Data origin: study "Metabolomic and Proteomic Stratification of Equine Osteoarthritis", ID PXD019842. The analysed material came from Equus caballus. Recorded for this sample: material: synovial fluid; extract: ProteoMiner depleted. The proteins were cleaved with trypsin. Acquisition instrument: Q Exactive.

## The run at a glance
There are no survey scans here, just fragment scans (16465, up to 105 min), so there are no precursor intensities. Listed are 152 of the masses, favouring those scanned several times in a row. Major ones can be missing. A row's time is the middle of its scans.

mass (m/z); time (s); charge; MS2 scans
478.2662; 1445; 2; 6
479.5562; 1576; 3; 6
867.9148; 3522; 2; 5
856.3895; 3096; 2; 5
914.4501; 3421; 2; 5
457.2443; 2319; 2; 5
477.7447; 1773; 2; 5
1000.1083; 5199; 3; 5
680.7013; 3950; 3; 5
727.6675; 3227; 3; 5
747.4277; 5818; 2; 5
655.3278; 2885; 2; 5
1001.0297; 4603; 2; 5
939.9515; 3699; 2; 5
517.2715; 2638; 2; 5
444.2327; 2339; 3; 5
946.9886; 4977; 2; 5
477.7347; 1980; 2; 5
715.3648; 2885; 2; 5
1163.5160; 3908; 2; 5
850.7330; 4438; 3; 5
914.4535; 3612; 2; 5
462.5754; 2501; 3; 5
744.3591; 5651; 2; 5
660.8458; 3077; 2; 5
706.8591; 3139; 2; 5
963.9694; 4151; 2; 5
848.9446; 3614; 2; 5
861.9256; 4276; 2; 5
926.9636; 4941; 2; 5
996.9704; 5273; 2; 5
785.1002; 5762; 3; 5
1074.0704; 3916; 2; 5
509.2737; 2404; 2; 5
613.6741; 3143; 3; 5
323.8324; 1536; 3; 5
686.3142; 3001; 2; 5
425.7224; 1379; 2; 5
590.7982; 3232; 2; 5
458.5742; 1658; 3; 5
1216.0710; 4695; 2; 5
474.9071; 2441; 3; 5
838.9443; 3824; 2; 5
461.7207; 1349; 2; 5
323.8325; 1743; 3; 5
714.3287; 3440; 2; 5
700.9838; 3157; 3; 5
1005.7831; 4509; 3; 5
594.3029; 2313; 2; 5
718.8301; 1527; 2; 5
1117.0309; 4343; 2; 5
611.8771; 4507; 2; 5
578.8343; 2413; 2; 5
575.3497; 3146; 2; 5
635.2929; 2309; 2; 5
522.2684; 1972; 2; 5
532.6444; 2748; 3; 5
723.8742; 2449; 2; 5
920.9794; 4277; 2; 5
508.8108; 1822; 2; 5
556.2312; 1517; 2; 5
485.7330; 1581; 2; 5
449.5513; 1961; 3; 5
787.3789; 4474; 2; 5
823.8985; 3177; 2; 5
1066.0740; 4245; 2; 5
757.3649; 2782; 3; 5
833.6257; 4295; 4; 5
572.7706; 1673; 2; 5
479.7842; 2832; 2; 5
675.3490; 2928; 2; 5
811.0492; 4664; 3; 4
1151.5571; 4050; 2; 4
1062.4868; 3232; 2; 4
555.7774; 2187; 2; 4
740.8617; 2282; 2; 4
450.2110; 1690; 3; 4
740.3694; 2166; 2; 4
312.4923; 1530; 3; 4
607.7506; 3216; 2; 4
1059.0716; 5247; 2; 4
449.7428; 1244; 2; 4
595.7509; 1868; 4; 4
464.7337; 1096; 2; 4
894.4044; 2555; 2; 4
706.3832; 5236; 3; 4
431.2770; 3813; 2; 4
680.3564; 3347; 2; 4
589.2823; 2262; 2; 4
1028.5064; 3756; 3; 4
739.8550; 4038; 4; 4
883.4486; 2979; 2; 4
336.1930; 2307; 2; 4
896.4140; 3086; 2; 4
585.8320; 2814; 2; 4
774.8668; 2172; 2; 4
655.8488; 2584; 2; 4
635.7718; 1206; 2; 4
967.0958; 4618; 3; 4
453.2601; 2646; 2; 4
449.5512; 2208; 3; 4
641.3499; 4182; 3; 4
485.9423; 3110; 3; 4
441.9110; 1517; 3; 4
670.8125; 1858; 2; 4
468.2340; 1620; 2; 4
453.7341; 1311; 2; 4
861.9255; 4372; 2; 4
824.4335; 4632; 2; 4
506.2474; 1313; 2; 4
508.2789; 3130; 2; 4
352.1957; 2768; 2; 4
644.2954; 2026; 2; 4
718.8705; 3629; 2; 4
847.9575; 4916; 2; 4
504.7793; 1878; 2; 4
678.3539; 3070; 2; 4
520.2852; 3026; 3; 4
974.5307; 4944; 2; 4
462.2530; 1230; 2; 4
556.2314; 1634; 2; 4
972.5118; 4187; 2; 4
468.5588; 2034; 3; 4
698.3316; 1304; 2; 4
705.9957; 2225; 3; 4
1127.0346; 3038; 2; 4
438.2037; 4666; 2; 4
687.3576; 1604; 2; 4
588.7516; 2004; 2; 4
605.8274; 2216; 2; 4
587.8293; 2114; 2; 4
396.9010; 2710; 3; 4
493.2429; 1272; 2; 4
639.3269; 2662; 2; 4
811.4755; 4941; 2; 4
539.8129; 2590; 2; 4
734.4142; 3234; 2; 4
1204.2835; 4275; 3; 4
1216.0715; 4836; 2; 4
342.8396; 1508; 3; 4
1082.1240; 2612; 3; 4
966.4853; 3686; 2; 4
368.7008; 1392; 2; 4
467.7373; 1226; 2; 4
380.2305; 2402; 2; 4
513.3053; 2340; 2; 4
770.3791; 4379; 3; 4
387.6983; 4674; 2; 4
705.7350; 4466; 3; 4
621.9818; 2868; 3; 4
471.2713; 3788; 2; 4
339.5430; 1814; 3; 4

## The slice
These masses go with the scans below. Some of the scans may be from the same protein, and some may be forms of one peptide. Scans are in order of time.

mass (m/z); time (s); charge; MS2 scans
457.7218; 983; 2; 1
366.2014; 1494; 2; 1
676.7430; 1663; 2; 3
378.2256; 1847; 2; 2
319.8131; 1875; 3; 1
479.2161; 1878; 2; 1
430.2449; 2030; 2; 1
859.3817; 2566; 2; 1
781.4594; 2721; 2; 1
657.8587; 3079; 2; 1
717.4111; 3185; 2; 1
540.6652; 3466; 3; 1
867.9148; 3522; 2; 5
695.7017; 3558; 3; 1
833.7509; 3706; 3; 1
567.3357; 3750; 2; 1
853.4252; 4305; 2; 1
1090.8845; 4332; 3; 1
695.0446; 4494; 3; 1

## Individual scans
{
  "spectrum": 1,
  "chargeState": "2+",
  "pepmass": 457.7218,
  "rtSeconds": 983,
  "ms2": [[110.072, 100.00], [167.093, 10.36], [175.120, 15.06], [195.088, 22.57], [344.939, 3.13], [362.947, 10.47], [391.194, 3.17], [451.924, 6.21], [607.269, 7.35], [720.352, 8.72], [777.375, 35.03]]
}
Possible peptides:
* HGLSESER (prob. 0.99)
Source protein: Complement C1r subcomponent (C1R, F6Z5L1)
Ions assigned: 110.072 is immonium H | 167.093 is a2 | 175.120 is y1 | 195.088 is b2 | 391.194 is y3 | 607.269 is y5 | 720.352 is y6 | 777.375 is y7

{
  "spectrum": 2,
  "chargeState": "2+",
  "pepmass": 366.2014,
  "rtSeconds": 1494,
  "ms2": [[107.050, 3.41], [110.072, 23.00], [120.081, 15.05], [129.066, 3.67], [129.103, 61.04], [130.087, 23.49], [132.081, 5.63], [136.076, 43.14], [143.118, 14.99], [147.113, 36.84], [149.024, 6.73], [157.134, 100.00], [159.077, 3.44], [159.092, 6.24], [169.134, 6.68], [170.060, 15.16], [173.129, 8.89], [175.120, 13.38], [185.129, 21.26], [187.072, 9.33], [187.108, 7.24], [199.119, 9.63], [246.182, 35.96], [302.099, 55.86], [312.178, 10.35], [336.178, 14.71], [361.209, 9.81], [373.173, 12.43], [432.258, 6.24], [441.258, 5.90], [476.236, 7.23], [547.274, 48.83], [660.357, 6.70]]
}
Possible peptides:
* ALADDVK (prob. 0.99)
Source protein: Sulfhydryl oxidase (QSOX1, A0A9L0RP87)
Ions assigned: 129.103 is y1-H2O | 130.087 is y1-NH3 | 147.113 is y1 | 157.134 is a2 | 159.077 is internal-AD-CO | 185.129 is b2 | 187.072 is internal-AD | 246.182 is y2 | 302.099 is internal-ADD | 361.209 is y3 | 476.236 is y4 | 547.274 is y5 | 660.357 is y6

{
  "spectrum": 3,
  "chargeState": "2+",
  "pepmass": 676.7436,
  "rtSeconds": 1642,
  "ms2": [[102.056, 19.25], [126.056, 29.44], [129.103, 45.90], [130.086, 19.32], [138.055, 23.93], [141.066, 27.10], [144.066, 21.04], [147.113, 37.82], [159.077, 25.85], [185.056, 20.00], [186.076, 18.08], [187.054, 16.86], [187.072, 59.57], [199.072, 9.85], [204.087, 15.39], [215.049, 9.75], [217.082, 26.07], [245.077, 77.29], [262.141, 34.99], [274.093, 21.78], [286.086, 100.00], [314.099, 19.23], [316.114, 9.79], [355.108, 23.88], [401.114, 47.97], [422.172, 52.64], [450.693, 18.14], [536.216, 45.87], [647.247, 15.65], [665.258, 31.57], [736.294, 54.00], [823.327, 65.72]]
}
Possible peptides: none found

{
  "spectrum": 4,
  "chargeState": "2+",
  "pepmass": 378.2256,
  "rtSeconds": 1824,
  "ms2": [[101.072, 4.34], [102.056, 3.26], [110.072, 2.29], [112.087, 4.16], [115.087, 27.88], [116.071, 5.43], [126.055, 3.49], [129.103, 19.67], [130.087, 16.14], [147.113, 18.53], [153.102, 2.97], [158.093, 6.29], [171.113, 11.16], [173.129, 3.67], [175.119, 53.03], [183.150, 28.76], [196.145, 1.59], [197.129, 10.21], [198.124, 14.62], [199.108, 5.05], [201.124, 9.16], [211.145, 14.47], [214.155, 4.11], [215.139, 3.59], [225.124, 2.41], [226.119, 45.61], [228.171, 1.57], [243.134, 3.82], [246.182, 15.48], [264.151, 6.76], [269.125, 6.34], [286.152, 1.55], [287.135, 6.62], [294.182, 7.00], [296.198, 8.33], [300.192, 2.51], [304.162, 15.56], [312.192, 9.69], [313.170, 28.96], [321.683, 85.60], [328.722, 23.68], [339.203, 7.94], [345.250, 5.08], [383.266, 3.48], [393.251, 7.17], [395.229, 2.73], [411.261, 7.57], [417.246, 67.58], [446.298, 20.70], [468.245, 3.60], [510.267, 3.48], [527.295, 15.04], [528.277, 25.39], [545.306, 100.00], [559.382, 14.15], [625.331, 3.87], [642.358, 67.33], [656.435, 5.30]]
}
Possible peptides:
* PLQGNVK (prob. 0.50)
* LPGANGVK (prob. 0.10)
* another sequence or form (prob. 0.40)
Ions assigned under the best match: 101.072 is immonium Q | 129.103 is y1-H2O | 130.087 is y1-NH3 | 147.113 is y1 | 183.150 is a2 | 211.145 is b2 | 228.171 is y2-H2O | 246.182 is y2 | 339.203 is b3 | 417.246 is y4 | 510.267 is b5 | 528.277 is y5-NH3 | 545.306 is y5

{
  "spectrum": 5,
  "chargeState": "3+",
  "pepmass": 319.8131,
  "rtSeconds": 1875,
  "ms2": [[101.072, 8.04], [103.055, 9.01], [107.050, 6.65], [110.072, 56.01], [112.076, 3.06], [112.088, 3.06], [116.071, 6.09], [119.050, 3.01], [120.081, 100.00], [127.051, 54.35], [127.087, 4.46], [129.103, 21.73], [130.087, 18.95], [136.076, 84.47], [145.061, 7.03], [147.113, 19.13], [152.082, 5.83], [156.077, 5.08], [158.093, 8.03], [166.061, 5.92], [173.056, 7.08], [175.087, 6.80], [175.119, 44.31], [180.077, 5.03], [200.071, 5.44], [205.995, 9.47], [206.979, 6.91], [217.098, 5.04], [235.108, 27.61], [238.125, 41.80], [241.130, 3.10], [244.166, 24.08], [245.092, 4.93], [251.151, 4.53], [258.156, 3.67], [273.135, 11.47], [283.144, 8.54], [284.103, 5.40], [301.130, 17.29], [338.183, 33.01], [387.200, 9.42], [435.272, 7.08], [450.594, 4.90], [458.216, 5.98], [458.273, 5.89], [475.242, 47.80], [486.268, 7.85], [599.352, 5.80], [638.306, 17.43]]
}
Possible peptides:
* GDFYHYR (prob. 0.99)
Source protein: Complement C5 (C5, A0A9L0RMF3)
Ions assigned: 110.072 is immonium H | 112.088 is immonium R-NH3 | 120.081 is immonium F | 136.076 is immonium Y | 145.061 is a2 | 158.093 is y1-NH3 | 173.056 is b2 | 175.119 is y1 | 238.125 is y3++ | 273.135 is internal-YH-CO | 301.130 is internal-YH | 338.183 is y2 | 458.216 is y3-NH3 | 475.242 is y3 | 638.306 is y4

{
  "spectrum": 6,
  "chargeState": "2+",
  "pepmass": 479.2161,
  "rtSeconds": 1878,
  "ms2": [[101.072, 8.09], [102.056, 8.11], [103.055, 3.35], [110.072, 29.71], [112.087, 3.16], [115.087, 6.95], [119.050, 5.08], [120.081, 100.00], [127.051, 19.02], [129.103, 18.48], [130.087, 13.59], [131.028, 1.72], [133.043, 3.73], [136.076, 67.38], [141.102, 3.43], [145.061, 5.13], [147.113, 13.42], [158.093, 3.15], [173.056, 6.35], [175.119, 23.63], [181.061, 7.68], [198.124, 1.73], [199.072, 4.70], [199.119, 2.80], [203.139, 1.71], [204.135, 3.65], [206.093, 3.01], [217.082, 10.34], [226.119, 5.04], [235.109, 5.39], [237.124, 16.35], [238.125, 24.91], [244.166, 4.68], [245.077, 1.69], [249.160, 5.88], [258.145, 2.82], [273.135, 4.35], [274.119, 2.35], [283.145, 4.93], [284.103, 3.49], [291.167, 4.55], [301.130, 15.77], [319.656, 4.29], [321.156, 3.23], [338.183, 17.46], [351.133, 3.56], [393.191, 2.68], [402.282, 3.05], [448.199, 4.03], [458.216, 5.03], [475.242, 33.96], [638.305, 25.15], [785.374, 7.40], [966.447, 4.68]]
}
Same neutral mass as scan 5, in a different charge state and at about the same time. The peaks in common include scan 5's b2, y1, y2, y3 and y4.
Possible peptides:
* GDFYHYR (prob. 0.99)
Source protein: Complement C5 (C5, A0A9L0RMF3)
Ions assigned: 110.072 is immonium H | 112.087 is immonium R-NH3 | 120.081 is immonium F | 136.076 is immonium Y | 145.061 is a2 | 158.093 is y1-NH3 | 173.056 is b2 | 175.119 is y1 | 273.135 is internal-YH-CO | 301.130 is internal-YH | 319.656 is y4++ | 321.156 is y2-NH3 | 338.183 is y2 | 393.191 is y5++ | 448.199 is internal-FYH | 458.216 is y3-NH3 | 475.242 is y3 | 638.305 is y4 | 785.374 is y5

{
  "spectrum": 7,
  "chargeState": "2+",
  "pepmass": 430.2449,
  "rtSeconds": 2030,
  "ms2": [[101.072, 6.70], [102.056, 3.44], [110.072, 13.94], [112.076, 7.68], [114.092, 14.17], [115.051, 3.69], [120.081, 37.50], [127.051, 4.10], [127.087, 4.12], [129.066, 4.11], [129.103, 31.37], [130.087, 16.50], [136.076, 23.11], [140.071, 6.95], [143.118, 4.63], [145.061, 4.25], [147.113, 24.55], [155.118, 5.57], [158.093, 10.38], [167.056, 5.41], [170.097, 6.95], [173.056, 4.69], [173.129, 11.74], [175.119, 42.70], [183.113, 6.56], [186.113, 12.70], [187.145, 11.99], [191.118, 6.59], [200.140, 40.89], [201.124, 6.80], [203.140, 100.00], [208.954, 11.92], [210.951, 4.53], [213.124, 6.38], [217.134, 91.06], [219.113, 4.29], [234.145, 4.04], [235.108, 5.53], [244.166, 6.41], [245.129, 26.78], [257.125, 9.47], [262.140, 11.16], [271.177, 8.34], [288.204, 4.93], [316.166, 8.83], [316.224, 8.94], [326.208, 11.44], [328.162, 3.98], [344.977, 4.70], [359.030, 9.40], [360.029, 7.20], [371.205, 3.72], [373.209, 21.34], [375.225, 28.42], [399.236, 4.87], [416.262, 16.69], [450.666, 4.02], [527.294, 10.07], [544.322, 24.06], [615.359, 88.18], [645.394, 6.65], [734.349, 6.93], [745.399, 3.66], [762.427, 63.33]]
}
Possible peptides:
* PFAQGALR (prob. 0.99)
Source protein: Gelsolin (GSN, Q28372)
Ions assigned: 101.072 is immonium Q | 120.081 is immonium F | 129.066 is internal-GA | 158.093 is y1-NH3 | 175.119 is y1 | 191.118 is internal-FA-CO | 217.134 is a2 | 219.113 is internal-FA | 245.129 is b2 | 257.125 is internal-AQG | 271.177 is y2-NH3 | 288.204 is y2 | 316.166 is b3 | 328.162 is internal-AQGA | 399.236 is y4-NH3 | 416.262 is y4 | 527.294 is y5-NH3 | 544.322 is y5 | 615.359 is y6 | 745.399 is y7-NH3 | 762.427 is y7

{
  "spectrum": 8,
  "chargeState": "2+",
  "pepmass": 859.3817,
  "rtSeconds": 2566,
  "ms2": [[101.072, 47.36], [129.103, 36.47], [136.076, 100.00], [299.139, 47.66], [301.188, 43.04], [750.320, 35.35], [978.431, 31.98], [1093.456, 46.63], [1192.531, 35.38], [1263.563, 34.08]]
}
Possible peptides:
* YYQAVDLDEC[Carbamidomethyl]ASQR (prob. 0.90)
Source protein: Complement C1r subcomponent (C1R, F6Z5L1)
Ions assigned: 101.072 is immonium Q | 136.076 is immonium Y | 299.139 is a2 | 750.320 is y6 | 978.431 is y8 | 1093.456 is y9 | 1192.531 is y10 | 1263.563 is y11

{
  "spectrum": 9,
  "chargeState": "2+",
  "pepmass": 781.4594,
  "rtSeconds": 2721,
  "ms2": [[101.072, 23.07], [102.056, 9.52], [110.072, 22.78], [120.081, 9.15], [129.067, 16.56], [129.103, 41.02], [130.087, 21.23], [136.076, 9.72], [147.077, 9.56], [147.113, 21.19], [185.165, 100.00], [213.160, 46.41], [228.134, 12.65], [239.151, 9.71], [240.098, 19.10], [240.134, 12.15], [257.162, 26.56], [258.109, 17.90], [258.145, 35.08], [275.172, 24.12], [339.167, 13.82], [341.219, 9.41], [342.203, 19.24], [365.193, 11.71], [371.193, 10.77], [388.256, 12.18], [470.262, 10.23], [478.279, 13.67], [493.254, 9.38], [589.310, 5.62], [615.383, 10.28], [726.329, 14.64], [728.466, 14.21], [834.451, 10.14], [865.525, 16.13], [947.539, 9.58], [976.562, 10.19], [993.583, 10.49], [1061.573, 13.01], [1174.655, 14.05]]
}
Possible peptides:
* VIEQVQHINLLQK (prob. 0.99)
Source protein: Fibrinogen alpha chain (FGA, A0A3Q2HTG2)
Ions assigned: 101.072 is immonium Q | 102.056 is immonium E | 110.072 is immonium H | 129.103 is y1-H2O | 130.087 is y1-NH3 | 147.113 is y1 | 185.165 is a2 | 213.160 is b2 | 228.134 is internal-QV | 240.098 is internal-EQ-H2O | 257.162 is y2-H2O | 258.109 is internal-EQ | 258.145 is y2-NH3 | 275.172 is y2 | 341.219 is internal-INL | 342.203 is b3 | 365.193 is internal-VQH | 371.193 is internal-IEQ | 388.256 is y3 | 470.262 is b4 | 478.279 is internal-VQHI | 493.254 is internal-QVQH | 615.383 is y5 | 728.466 is y6 | 834.451 is b7 | 865.525 is y7 | 947.539 is b8 | 976.562 is y8-NH3 | 993.583 is y8 | 1061.573 is b9 | 1174.655 is b10

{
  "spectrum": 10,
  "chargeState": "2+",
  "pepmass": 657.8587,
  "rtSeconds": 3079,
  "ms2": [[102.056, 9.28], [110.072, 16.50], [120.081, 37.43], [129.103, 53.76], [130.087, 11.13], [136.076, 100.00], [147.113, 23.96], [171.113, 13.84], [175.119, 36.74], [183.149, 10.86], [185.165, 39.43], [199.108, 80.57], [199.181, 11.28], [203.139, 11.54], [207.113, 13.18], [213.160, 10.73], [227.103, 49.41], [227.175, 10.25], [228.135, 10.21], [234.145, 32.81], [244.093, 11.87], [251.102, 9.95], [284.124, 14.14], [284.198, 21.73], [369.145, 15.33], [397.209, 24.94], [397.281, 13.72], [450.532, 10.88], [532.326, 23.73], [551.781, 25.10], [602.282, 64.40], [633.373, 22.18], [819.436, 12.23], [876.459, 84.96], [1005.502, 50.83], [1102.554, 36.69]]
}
Possible peptides:
* VLPEGGETPLFR (prob. 0.99)
Source protein: Gelsolin (GSN, Q28372)
Ions assigned: 102.056 is immonium E | 120.081 is immonium F | 175.119 is y1 | 185.165 is a2 | 213.160 is b2 | 244.093 is internal-EGG | 284.124 is internal-PEG | 397.209 is internal-LPEG | 532.326 is y4 | 551.781 is y10++ | 633.373 is y5 | 819.436 is y7 | 876.459 is y8 | 1005.502 is y9 | 1102.554 is y10

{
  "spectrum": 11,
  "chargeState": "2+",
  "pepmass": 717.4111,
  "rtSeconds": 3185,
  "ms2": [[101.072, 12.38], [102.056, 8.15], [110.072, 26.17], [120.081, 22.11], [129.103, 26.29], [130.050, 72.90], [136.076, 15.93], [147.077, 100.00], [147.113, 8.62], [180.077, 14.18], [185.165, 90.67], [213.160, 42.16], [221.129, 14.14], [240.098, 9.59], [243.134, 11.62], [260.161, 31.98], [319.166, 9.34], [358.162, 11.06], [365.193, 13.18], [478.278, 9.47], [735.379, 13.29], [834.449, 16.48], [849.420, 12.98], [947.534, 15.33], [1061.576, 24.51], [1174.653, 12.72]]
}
Compared with scan 9, the neutral mass is about 128.10 Da lighter. Shared peaks include scan 9's b2, b7, b8, b9 and b10. Moved by the same mass: scan 9's y2 to 147.077 (y1 here), y3 to 260.161 (y2 here).
Possible peptides:
* VIEQVQHINLLQ (prob. 0.99)
Source protein: Fibrinogen alpha chain (FGA, A0A3Q2HTG2)
Ions assigned: 101.072 is immonium Q | 102.056 is immonium E | 110.072 is immonium H | 130.050 is y1-NH3 | 147.077 is y1 | 185.165 is a2 | 213.160 is b2 | 243.134 is y2-NH3 | 260.161 is y2 | 365.193 is internal-VQH | 478.278 is internal-VQHI | 834.449 is b7 | 947.534 is b8 | 1061.576 is b9 | 1174.653 is b10

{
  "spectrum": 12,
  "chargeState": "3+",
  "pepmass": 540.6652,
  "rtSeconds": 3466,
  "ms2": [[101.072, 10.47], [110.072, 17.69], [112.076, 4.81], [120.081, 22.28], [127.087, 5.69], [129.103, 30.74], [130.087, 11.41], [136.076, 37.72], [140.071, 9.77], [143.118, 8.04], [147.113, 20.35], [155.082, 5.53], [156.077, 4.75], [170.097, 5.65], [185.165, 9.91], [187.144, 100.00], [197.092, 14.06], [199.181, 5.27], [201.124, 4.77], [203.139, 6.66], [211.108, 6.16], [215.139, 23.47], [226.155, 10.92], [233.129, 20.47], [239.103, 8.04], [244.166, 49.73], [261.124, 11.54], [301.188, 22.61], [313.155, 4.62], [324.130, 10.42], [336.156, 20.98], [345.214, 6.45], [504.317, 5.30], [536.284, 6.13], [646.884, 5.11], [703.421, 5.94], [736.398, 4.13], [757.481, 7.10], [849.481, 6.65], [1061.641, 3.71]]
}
Possible peptides:
* TLLVGEHLSIIVTPK (prob. 0.99)
Source protein: Complement C5 (C5, A0A9L0RMF3)
Ions assigned: 110.072 is immonium H | 129.103 is y1-H2O | 130.087 is y1-NH3 | 147.113 is y1 | 187.144 is a2 | 201.124 is internal-LS | 215.139 is b2 | 226.155 is y2-H2O | 244.166 is y2 | 324.130 is internal-GEH | 345.214 is y3 | 504.317 is y9++ | 646.884 is y12++ | 703.421 is y13++ | 757.481 is y7

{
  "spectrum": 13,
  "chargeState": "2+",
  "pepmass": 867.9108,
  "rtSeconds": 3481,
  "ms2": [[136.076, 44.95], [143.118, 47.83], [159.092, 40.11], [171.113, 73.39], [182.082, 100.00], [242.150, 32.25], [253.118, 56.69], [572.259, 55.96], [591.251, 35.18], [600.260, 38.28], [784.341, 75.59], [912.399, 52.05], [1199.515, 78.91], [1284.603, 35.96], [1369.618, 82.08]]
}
Possible peptides:
* NWRDPDQTEGLGLAY (prob. 0.99)
Source protein: Gelsolin (GSN, Q28372)
Ions assigned: 136.076 is immonium Y | 143.118 is internal-GL-CO | 159.092 is immonium W | 171.113 is internal-GL | 182.082 is y1 | 242.150 is internal-GLA | 253.118 is y2 | 572.259 is b4 | 591.251 is b10-H2O++ | 600.260 is b10++ | 784.341 is b6 | 912.399 is b7 | 1199.515 is b10 | 1369.618 is b12

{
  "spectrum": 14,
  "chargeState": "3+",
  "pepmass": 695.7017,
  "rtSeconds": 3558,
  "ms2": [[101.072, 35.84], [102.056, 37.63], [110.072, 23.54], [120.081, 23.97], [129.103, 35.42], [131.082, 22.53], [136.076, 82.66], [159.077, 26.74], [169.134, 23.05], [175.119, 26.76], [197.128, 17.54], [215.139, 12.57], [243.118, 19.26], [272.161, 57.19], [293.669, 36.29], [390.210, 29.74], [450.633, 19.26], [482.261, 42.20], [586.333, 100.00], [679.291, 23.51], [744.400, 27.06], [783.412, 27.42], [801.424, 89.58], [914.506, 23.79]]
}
Possible peptides:
* SAILTAQLDEELGGTPVQSR (prob. 0.90)
Source protein: Gelsolin (GSN, Q28372)
Ions assigned: 101.072 is immonium Q | 102.056 is immonium E | 131.082 is a2 | 159.077 is b2 | 169.134 is internal-PV-CO | 175.119 is y1 | 197.128 is internal-PV | 215.139 is internal-LT | 272.161 is b3 | 293.669 is y5++ | 390.210 is y3 | 586.333 is y5 | 744.400 is y7 | 783.412 is y8-H2O | 801.424 is y8 | 914.506 is y9

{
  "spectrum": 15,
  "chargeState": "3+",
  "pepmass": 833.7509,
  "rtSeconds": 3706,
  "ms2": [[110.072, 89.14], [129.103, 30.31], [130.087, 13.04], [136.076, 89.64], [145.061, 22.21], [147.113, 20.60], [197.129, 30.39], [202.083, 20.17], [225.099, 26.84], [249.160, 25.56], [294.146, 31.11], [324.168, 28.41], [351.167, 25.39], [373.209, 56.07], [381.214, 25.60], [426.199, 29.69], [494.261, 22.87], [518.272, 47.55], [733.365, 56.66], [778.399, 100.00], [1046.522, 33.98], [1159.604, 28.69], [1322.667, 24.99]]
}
Possible peptides:
* [Gln->pyro-Glu]-QLSGGQNSVSHVYLDVVSQHFSK (prob. 0.90)
Source protein: Complement C5 (C5, A0A9L0RMF3)
Ions assigned: 110.072 is immonium H | 129.103 is y1-H2O | 130.087 is y1-NH3 | 136.076 is immonium Y | 145.061 is internal-SG | 147.113 is y1 | 197.129 is a2 | 202.083 is internal-NS | 225.099 is internal-SH | 294.146 is b3-H2O | 324.168 is internal-VSH | 351.167 is b4-H2O | 381.214 is y3 | 426.199 is b5 | 518.272 is y4 | 733.365 is y6 | 1046.522 is y9 | 1159.604 is y10 | 1322.667 is y11

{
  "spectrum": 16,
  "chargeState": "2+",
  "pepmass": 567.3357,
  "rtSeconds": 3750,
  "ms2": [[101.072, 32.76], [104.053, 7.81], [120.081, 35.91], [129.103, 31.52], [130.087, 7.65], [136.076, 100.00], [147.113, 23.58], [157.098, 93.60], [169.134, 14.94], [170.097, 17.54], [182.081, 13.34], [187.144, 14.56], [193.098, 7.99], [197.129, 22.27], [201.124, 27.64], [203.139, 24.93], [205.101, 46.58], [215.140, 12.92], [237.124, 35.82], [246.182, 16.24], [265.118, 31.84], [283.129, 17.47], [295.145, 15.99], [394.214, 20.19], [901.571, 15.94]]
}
Possible peptides: unknown

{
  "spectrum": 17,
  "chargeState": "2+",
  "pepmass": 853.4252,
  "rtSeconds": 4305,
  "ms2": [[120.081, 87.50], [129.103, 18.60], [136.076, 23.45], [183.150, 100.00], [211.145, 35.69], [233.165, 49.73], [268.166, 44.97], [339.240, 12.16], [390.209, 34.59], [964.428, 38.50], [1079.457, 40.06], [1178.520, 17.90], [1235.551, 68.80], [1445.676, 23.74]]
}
Possible peptides:
* FLPLGVDC[Carbamidomethyl]WIDNTR (prob. 0.90)
Source protein: Phosphatidylcholine-sterol acyltransferase (LCAT, F6ZJP9)
Ions assigned: 120.081 is immonium F | 183.150 is internal-LP-CO | 211.145 is internal-LP | 233.165 is a2 | 268.166 is internal-PLG | 390.209 is y3 | 964.428 is y7 | 1079.457 is y8 | 1178.520 is y9 | 1235.551 is y10 | 1445.676 is y12

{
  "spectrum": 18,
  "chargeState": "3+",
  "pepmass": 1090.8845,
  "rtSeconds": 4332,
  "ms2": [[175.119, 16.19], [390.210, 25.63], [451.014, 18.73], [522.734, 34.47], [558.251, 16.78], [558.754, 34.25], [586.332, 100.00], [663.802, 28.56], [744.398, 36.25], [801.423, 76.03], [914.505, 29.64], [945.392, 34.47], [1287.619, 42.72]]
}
Compared with scan 14, the neutral mass is about 1185.55 Da heavier. Shared peaks include that scan's y1, y3, y5, y7, y8 and y9.
Possible peptides:
* QGAQSTQDEVAASAILTAQLDEELGGTPVQSR (prob. 0.90)
Source protein: Gelsolin (GSN, Q28372)
Ions assigned: 175.119 is y1 | 390.210 is y3 | 586.332 is y5 | 744.398 is y7 | 801.423 is y8 | 914.505 is y9 | 945.392 is b9 | 1287.619 is y12

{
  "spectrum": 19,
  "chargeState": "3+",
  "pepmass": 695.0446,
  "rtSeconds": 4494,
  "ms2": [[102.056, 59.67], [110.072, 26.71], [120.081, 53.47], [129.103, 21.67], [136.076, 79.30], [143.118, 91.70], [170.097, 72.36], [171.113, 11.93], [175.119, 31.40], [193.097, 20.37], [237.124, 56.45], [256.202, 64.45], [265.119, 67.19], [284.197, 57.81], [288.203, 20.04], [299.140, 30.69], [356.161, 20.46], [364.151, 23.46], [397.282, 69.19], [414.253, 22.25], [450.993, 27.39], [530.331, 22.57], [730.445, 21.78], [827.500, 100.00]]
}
Possible peptides:
* [Carbamidomethyl]-ILLMNLNEEEPTVLELR (prob. 0.90)
Source protein: Paraoxonase (PON1, A0A9L0T0M3)
Ions assigned: 102.056 is immonium E | 143.118 is a1 | 171.113 is b1 | 175.119 is y1 | 256.202 is a2 | 284.197 is b2 | 288.203 is y2 | 397.282 is b3 | 414.253 is y7++ | 530.331 is y4 | 730.445 is y6 | 827.500 is y7

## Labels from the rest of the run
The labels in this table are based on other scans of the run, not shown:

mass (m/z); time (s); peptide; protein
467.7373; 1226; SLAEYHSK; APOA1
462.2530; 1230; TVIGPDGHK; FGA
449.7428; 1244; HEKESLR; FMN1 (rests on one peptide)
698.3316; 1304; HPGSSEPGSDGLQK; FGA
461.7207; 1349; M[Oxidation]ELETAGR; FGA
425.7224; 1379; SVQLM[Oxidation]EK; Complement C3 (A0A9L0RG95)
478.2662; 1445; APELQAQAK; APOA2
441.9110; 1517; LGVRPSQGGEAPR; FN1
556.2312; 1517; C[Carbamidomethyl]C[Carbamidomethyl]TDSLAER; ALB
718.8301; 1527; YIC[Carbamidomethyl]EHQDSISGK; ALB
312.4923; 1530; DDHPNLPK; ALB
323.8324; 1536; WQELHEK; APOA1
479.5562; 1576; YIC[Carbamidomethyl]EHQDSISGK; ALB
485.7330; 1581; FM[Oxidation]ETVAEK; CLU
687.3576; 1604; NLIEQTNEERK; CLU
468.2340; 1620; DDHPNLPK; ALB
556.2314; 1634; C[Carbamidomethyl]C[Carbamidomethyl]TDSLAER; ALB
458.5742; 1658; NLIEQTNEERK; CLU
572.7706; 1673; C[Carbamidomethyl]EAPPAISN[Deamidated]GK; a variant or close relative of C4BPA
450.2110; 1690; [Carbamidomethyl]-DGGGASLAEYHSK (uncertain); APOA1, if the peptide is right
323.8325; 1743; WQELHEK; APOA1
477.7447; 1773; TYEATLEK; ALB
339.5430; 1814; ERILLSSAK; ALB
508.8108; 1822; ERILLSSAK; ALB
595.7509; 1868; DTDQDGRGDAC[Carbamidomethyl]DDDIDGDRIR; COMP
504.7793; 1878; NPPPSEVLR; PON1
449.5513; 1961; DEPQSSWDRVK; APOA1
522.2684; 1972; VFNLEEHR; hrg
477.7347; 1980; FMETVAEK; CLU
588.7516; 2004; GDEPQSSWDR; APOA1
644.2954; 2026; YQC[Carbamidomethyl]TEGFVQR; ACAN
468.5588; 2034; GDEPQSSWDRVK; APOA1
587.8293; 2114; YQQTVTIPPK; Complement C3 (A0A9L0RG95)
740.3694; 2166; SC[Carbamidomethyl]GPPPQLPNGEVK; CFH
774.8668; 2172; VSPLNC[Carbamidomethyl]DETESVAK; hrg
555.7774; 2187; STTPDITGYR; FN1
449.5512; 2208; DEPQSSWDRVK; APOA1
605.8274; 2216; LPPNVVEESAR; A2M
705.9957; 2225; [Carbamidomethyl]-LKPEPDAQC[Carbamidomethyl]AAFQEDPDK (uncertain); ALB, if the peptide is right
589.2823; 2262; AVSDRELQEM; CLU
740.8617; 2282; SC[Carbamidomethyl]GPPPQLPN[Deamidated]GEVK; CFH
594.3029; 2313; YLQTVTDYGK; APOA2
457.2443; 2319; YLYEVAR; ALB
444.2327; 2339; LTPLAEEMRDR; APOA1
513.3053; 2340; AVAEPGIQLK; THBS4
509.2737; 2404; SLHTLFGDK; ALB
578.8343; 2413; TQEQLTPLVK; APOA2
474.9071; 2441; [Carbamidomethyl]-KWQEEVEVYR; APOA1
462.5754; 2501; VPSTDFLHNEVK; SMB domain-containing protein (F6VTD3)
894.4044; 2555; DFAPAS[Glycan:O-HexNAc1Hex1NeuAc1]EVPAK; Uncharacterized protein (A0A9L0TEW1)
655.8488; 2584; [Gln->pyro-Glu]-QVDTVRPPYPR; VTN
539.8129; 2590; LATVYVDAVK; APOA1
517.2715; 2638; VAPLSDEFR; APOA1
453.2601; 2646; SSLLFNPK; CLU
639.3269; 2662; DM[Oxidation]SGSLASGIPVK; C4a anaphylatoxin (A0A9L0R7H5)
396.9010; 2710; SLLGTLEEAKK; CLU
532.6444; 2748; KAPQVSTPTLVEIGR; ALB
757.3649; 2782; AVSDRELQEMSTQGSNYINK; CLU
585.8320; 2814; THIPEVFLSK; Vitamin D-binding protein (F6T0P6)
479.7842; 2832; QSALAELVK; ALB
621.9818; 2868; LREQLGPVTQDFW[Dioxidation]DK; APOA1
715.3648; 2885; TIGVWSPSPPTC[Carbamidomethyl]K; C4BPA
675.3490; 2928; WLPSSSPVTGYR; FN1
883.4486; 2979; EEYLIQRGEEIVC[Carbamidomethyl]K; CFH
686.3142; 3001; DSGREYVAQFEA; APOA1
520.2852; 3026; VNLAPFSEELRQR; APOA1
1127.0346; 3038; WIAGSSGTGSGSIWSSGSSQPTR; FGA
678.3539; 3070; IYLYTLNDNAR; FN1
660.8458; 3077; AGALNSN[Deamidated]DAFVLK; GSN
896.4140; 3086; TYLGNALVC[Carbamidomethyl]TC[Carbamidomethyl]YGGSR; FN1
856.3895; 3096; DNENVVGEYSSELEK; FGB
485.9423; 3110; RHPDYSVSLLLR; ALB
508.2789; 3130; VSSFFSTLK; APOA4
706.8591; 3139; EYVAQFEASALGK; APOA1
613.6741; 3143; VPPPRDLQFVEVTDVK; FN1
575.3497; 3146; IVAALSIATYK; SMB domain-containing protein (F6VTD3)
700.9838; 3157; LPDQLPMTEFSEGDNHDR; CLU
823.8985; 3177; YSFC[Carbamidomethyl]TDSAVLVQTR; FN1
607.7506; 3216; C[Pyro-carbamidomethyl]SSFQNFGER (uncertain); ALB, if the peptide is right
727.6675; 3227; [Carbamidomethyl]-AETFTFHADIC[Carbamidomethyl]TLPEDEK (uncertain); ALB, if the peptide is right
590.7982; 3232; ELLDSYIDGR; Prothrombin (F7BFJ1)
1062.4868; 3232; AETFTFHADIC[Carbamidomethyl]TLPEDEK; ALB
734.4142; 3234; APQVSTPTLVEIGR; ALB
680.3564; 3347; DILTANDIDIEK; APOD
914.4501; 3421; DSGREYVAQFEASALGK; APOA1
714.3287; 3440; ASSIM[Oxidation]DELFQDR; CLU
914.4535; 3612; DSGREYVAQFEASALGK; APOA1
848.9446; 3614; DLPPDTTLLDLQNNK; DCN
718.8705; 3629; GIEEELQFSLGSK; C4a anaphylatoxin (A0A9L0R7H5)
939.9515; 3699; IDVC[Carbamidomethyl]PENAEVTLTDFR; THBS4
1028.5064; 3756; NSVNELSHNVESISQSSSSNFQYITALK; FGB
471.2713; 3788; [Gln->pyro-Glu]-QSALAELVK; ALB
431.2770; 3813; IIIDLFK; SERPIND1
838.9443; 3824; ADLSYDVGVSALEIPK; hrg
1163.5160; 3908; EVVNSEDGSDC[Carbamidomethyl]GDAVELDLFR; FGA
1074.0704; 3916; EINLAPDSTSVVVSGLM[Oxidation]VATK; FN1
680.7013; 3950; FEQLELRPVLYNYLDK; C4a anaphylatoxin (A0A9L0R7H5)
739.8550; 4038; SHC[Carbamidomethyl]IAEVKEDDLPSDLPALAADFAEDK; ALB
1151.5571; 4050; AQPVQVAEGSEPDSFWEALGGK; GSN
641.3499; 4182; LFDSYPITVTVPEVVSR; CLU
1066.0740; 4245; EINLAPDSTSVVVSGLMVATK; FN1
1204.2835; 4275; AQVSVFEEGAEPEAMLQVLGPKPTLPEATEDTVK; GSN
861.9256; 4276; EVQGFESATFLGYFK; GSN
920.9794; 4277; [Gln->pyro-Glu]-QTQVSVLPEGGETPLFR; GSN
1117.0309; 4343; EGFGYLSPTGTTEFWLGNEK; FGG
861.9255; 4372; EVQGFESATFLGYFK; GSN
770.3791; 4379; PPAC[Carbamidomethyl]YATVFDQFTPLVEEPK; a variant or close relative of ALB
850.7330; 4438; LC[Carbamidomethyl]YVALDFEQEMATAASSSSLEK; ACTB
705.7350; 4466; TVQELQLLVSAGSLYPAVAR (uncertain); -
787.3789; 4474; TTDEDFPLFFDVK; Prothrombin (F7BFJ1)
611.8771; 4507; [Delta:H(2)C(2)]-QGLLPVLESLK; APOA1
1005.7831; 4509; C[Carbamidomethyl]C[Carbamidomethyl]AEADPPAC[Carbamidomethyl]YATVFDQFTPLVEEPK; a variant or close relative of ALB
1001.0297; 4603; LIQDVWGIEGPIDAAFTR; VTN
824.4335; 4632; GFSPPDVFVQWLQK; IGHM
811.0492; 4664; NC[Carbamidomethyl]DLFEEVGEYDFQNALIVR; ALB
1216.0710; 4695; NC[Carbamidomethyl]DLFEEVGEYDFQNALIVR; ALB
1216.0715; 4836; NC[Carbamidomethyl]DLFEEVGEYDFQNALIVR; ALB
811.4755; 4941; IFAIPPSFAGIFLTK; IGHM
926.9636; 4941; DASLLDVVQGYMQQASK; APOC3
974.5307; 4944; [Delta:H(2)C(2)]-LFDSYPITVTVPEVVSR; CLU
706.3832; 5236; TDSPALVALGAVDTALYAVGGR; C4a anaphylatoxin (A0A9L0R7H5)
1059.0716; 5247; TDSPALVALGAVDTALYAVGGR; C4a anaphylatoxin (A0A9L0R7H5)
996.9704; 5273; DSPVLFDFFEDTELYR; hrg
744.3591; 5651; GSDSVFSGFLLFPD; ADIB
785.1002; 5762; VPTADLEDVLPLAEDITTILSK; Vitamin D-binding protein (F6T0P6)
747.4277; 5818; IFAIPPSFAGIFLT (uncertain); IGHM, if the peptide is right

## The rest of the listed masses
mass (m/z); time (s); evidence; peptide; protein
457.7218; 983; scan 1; HGLSESER; C1R
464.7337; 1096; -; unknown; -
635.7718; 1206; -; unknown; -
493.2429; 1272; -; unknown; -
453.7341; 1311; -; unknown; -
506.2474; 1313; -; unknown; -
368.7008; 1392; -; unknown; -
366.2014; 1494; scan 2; ALADDVK; QSOX1
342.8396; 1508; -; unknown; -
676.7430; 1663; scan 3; unknown; -
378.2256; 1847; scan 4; PLQGNVK (only a guess); -
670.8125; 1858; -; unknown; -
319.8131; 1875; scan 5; GDFYHYR; Complement C5 (A0A9L0RMF3)
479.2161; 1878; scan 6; GDFYHYR; Complement C5 (A0A9L0RMF3)
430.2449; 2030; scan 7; PFAQGALR; GSN
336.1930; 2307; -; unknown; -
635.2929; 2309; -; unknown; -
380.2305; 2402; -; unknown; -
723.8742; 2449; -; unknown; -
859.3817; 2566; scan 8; YYQAVDLDEC[Carbamidomethyl]ASQR; C1R
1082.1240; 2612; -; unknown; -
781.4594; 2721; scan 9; VIEQVQHINLLQK; FGA
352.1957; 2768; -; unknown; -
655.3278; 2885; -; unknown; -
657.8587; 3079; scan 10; VLPEGGETPLFR; GSN
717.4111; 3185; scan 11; VIEQVQHINLLQ; FGA
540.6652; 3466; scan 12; TLLVGEHLSIIVTPK; Complement C5 (A0A9L0RMF3)
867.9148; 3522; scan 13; NWRDPDQTEGLGLAY; GSN
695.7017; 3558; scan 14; SAILTAQLDEELGGTPVQSR; GSN
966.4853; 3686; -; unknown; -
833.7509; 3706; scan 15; [Gln->pyro-Glu]-QLSGGQNSVSHVYLDVVSQHFSK; Complement C5 (A0A9L0RMF3)
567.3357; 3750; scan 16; unknown; -
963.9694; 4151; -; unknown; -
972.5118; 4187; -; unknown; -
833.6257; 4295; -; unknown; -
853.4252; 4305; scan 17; FLPLGVDC[Carbamidomethyl]WIDNTR; LCAT
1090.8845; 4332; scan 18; QGAQSTQDEVAASAILTAQLDEELGGTPVQSR; GSN
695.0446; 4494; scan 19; [Carbamidomethyl]-ILLMNLNEEEPTVLELR; PON1
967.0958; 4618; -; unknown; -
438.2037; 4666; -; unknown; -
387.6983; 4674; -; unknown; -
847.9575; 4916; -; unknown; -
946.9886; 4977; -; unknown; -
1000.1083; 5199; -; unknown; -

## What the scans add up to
- Scans 1 and 8: 2 peptides of Complement C1r subcomponent (C1R, F6Z5L1). These scans cover residues 138-151 and 418-425 of its 706 residues.
- Scans 5, 6, 12 and 15: 3 peptides of Complement C5 (C5, A0A9L0RMF3). These scans cover residues 91-113, 475-489 and 1321-1327 of its 1679 residues.
- Scans 7, 10, 13, 14 and 18: 5 peptides of Gelsolin (GSN, Q28372). These scans cover residues 269-276, 328-339, 344-358 and 443-474 of its 731 residues.
- Scans 9 and 11: 2 peptides of Fibrinogen alpha chain (FGA, A0A3Q2HTG2). These scans cover residues 142-154 of its 733 residues.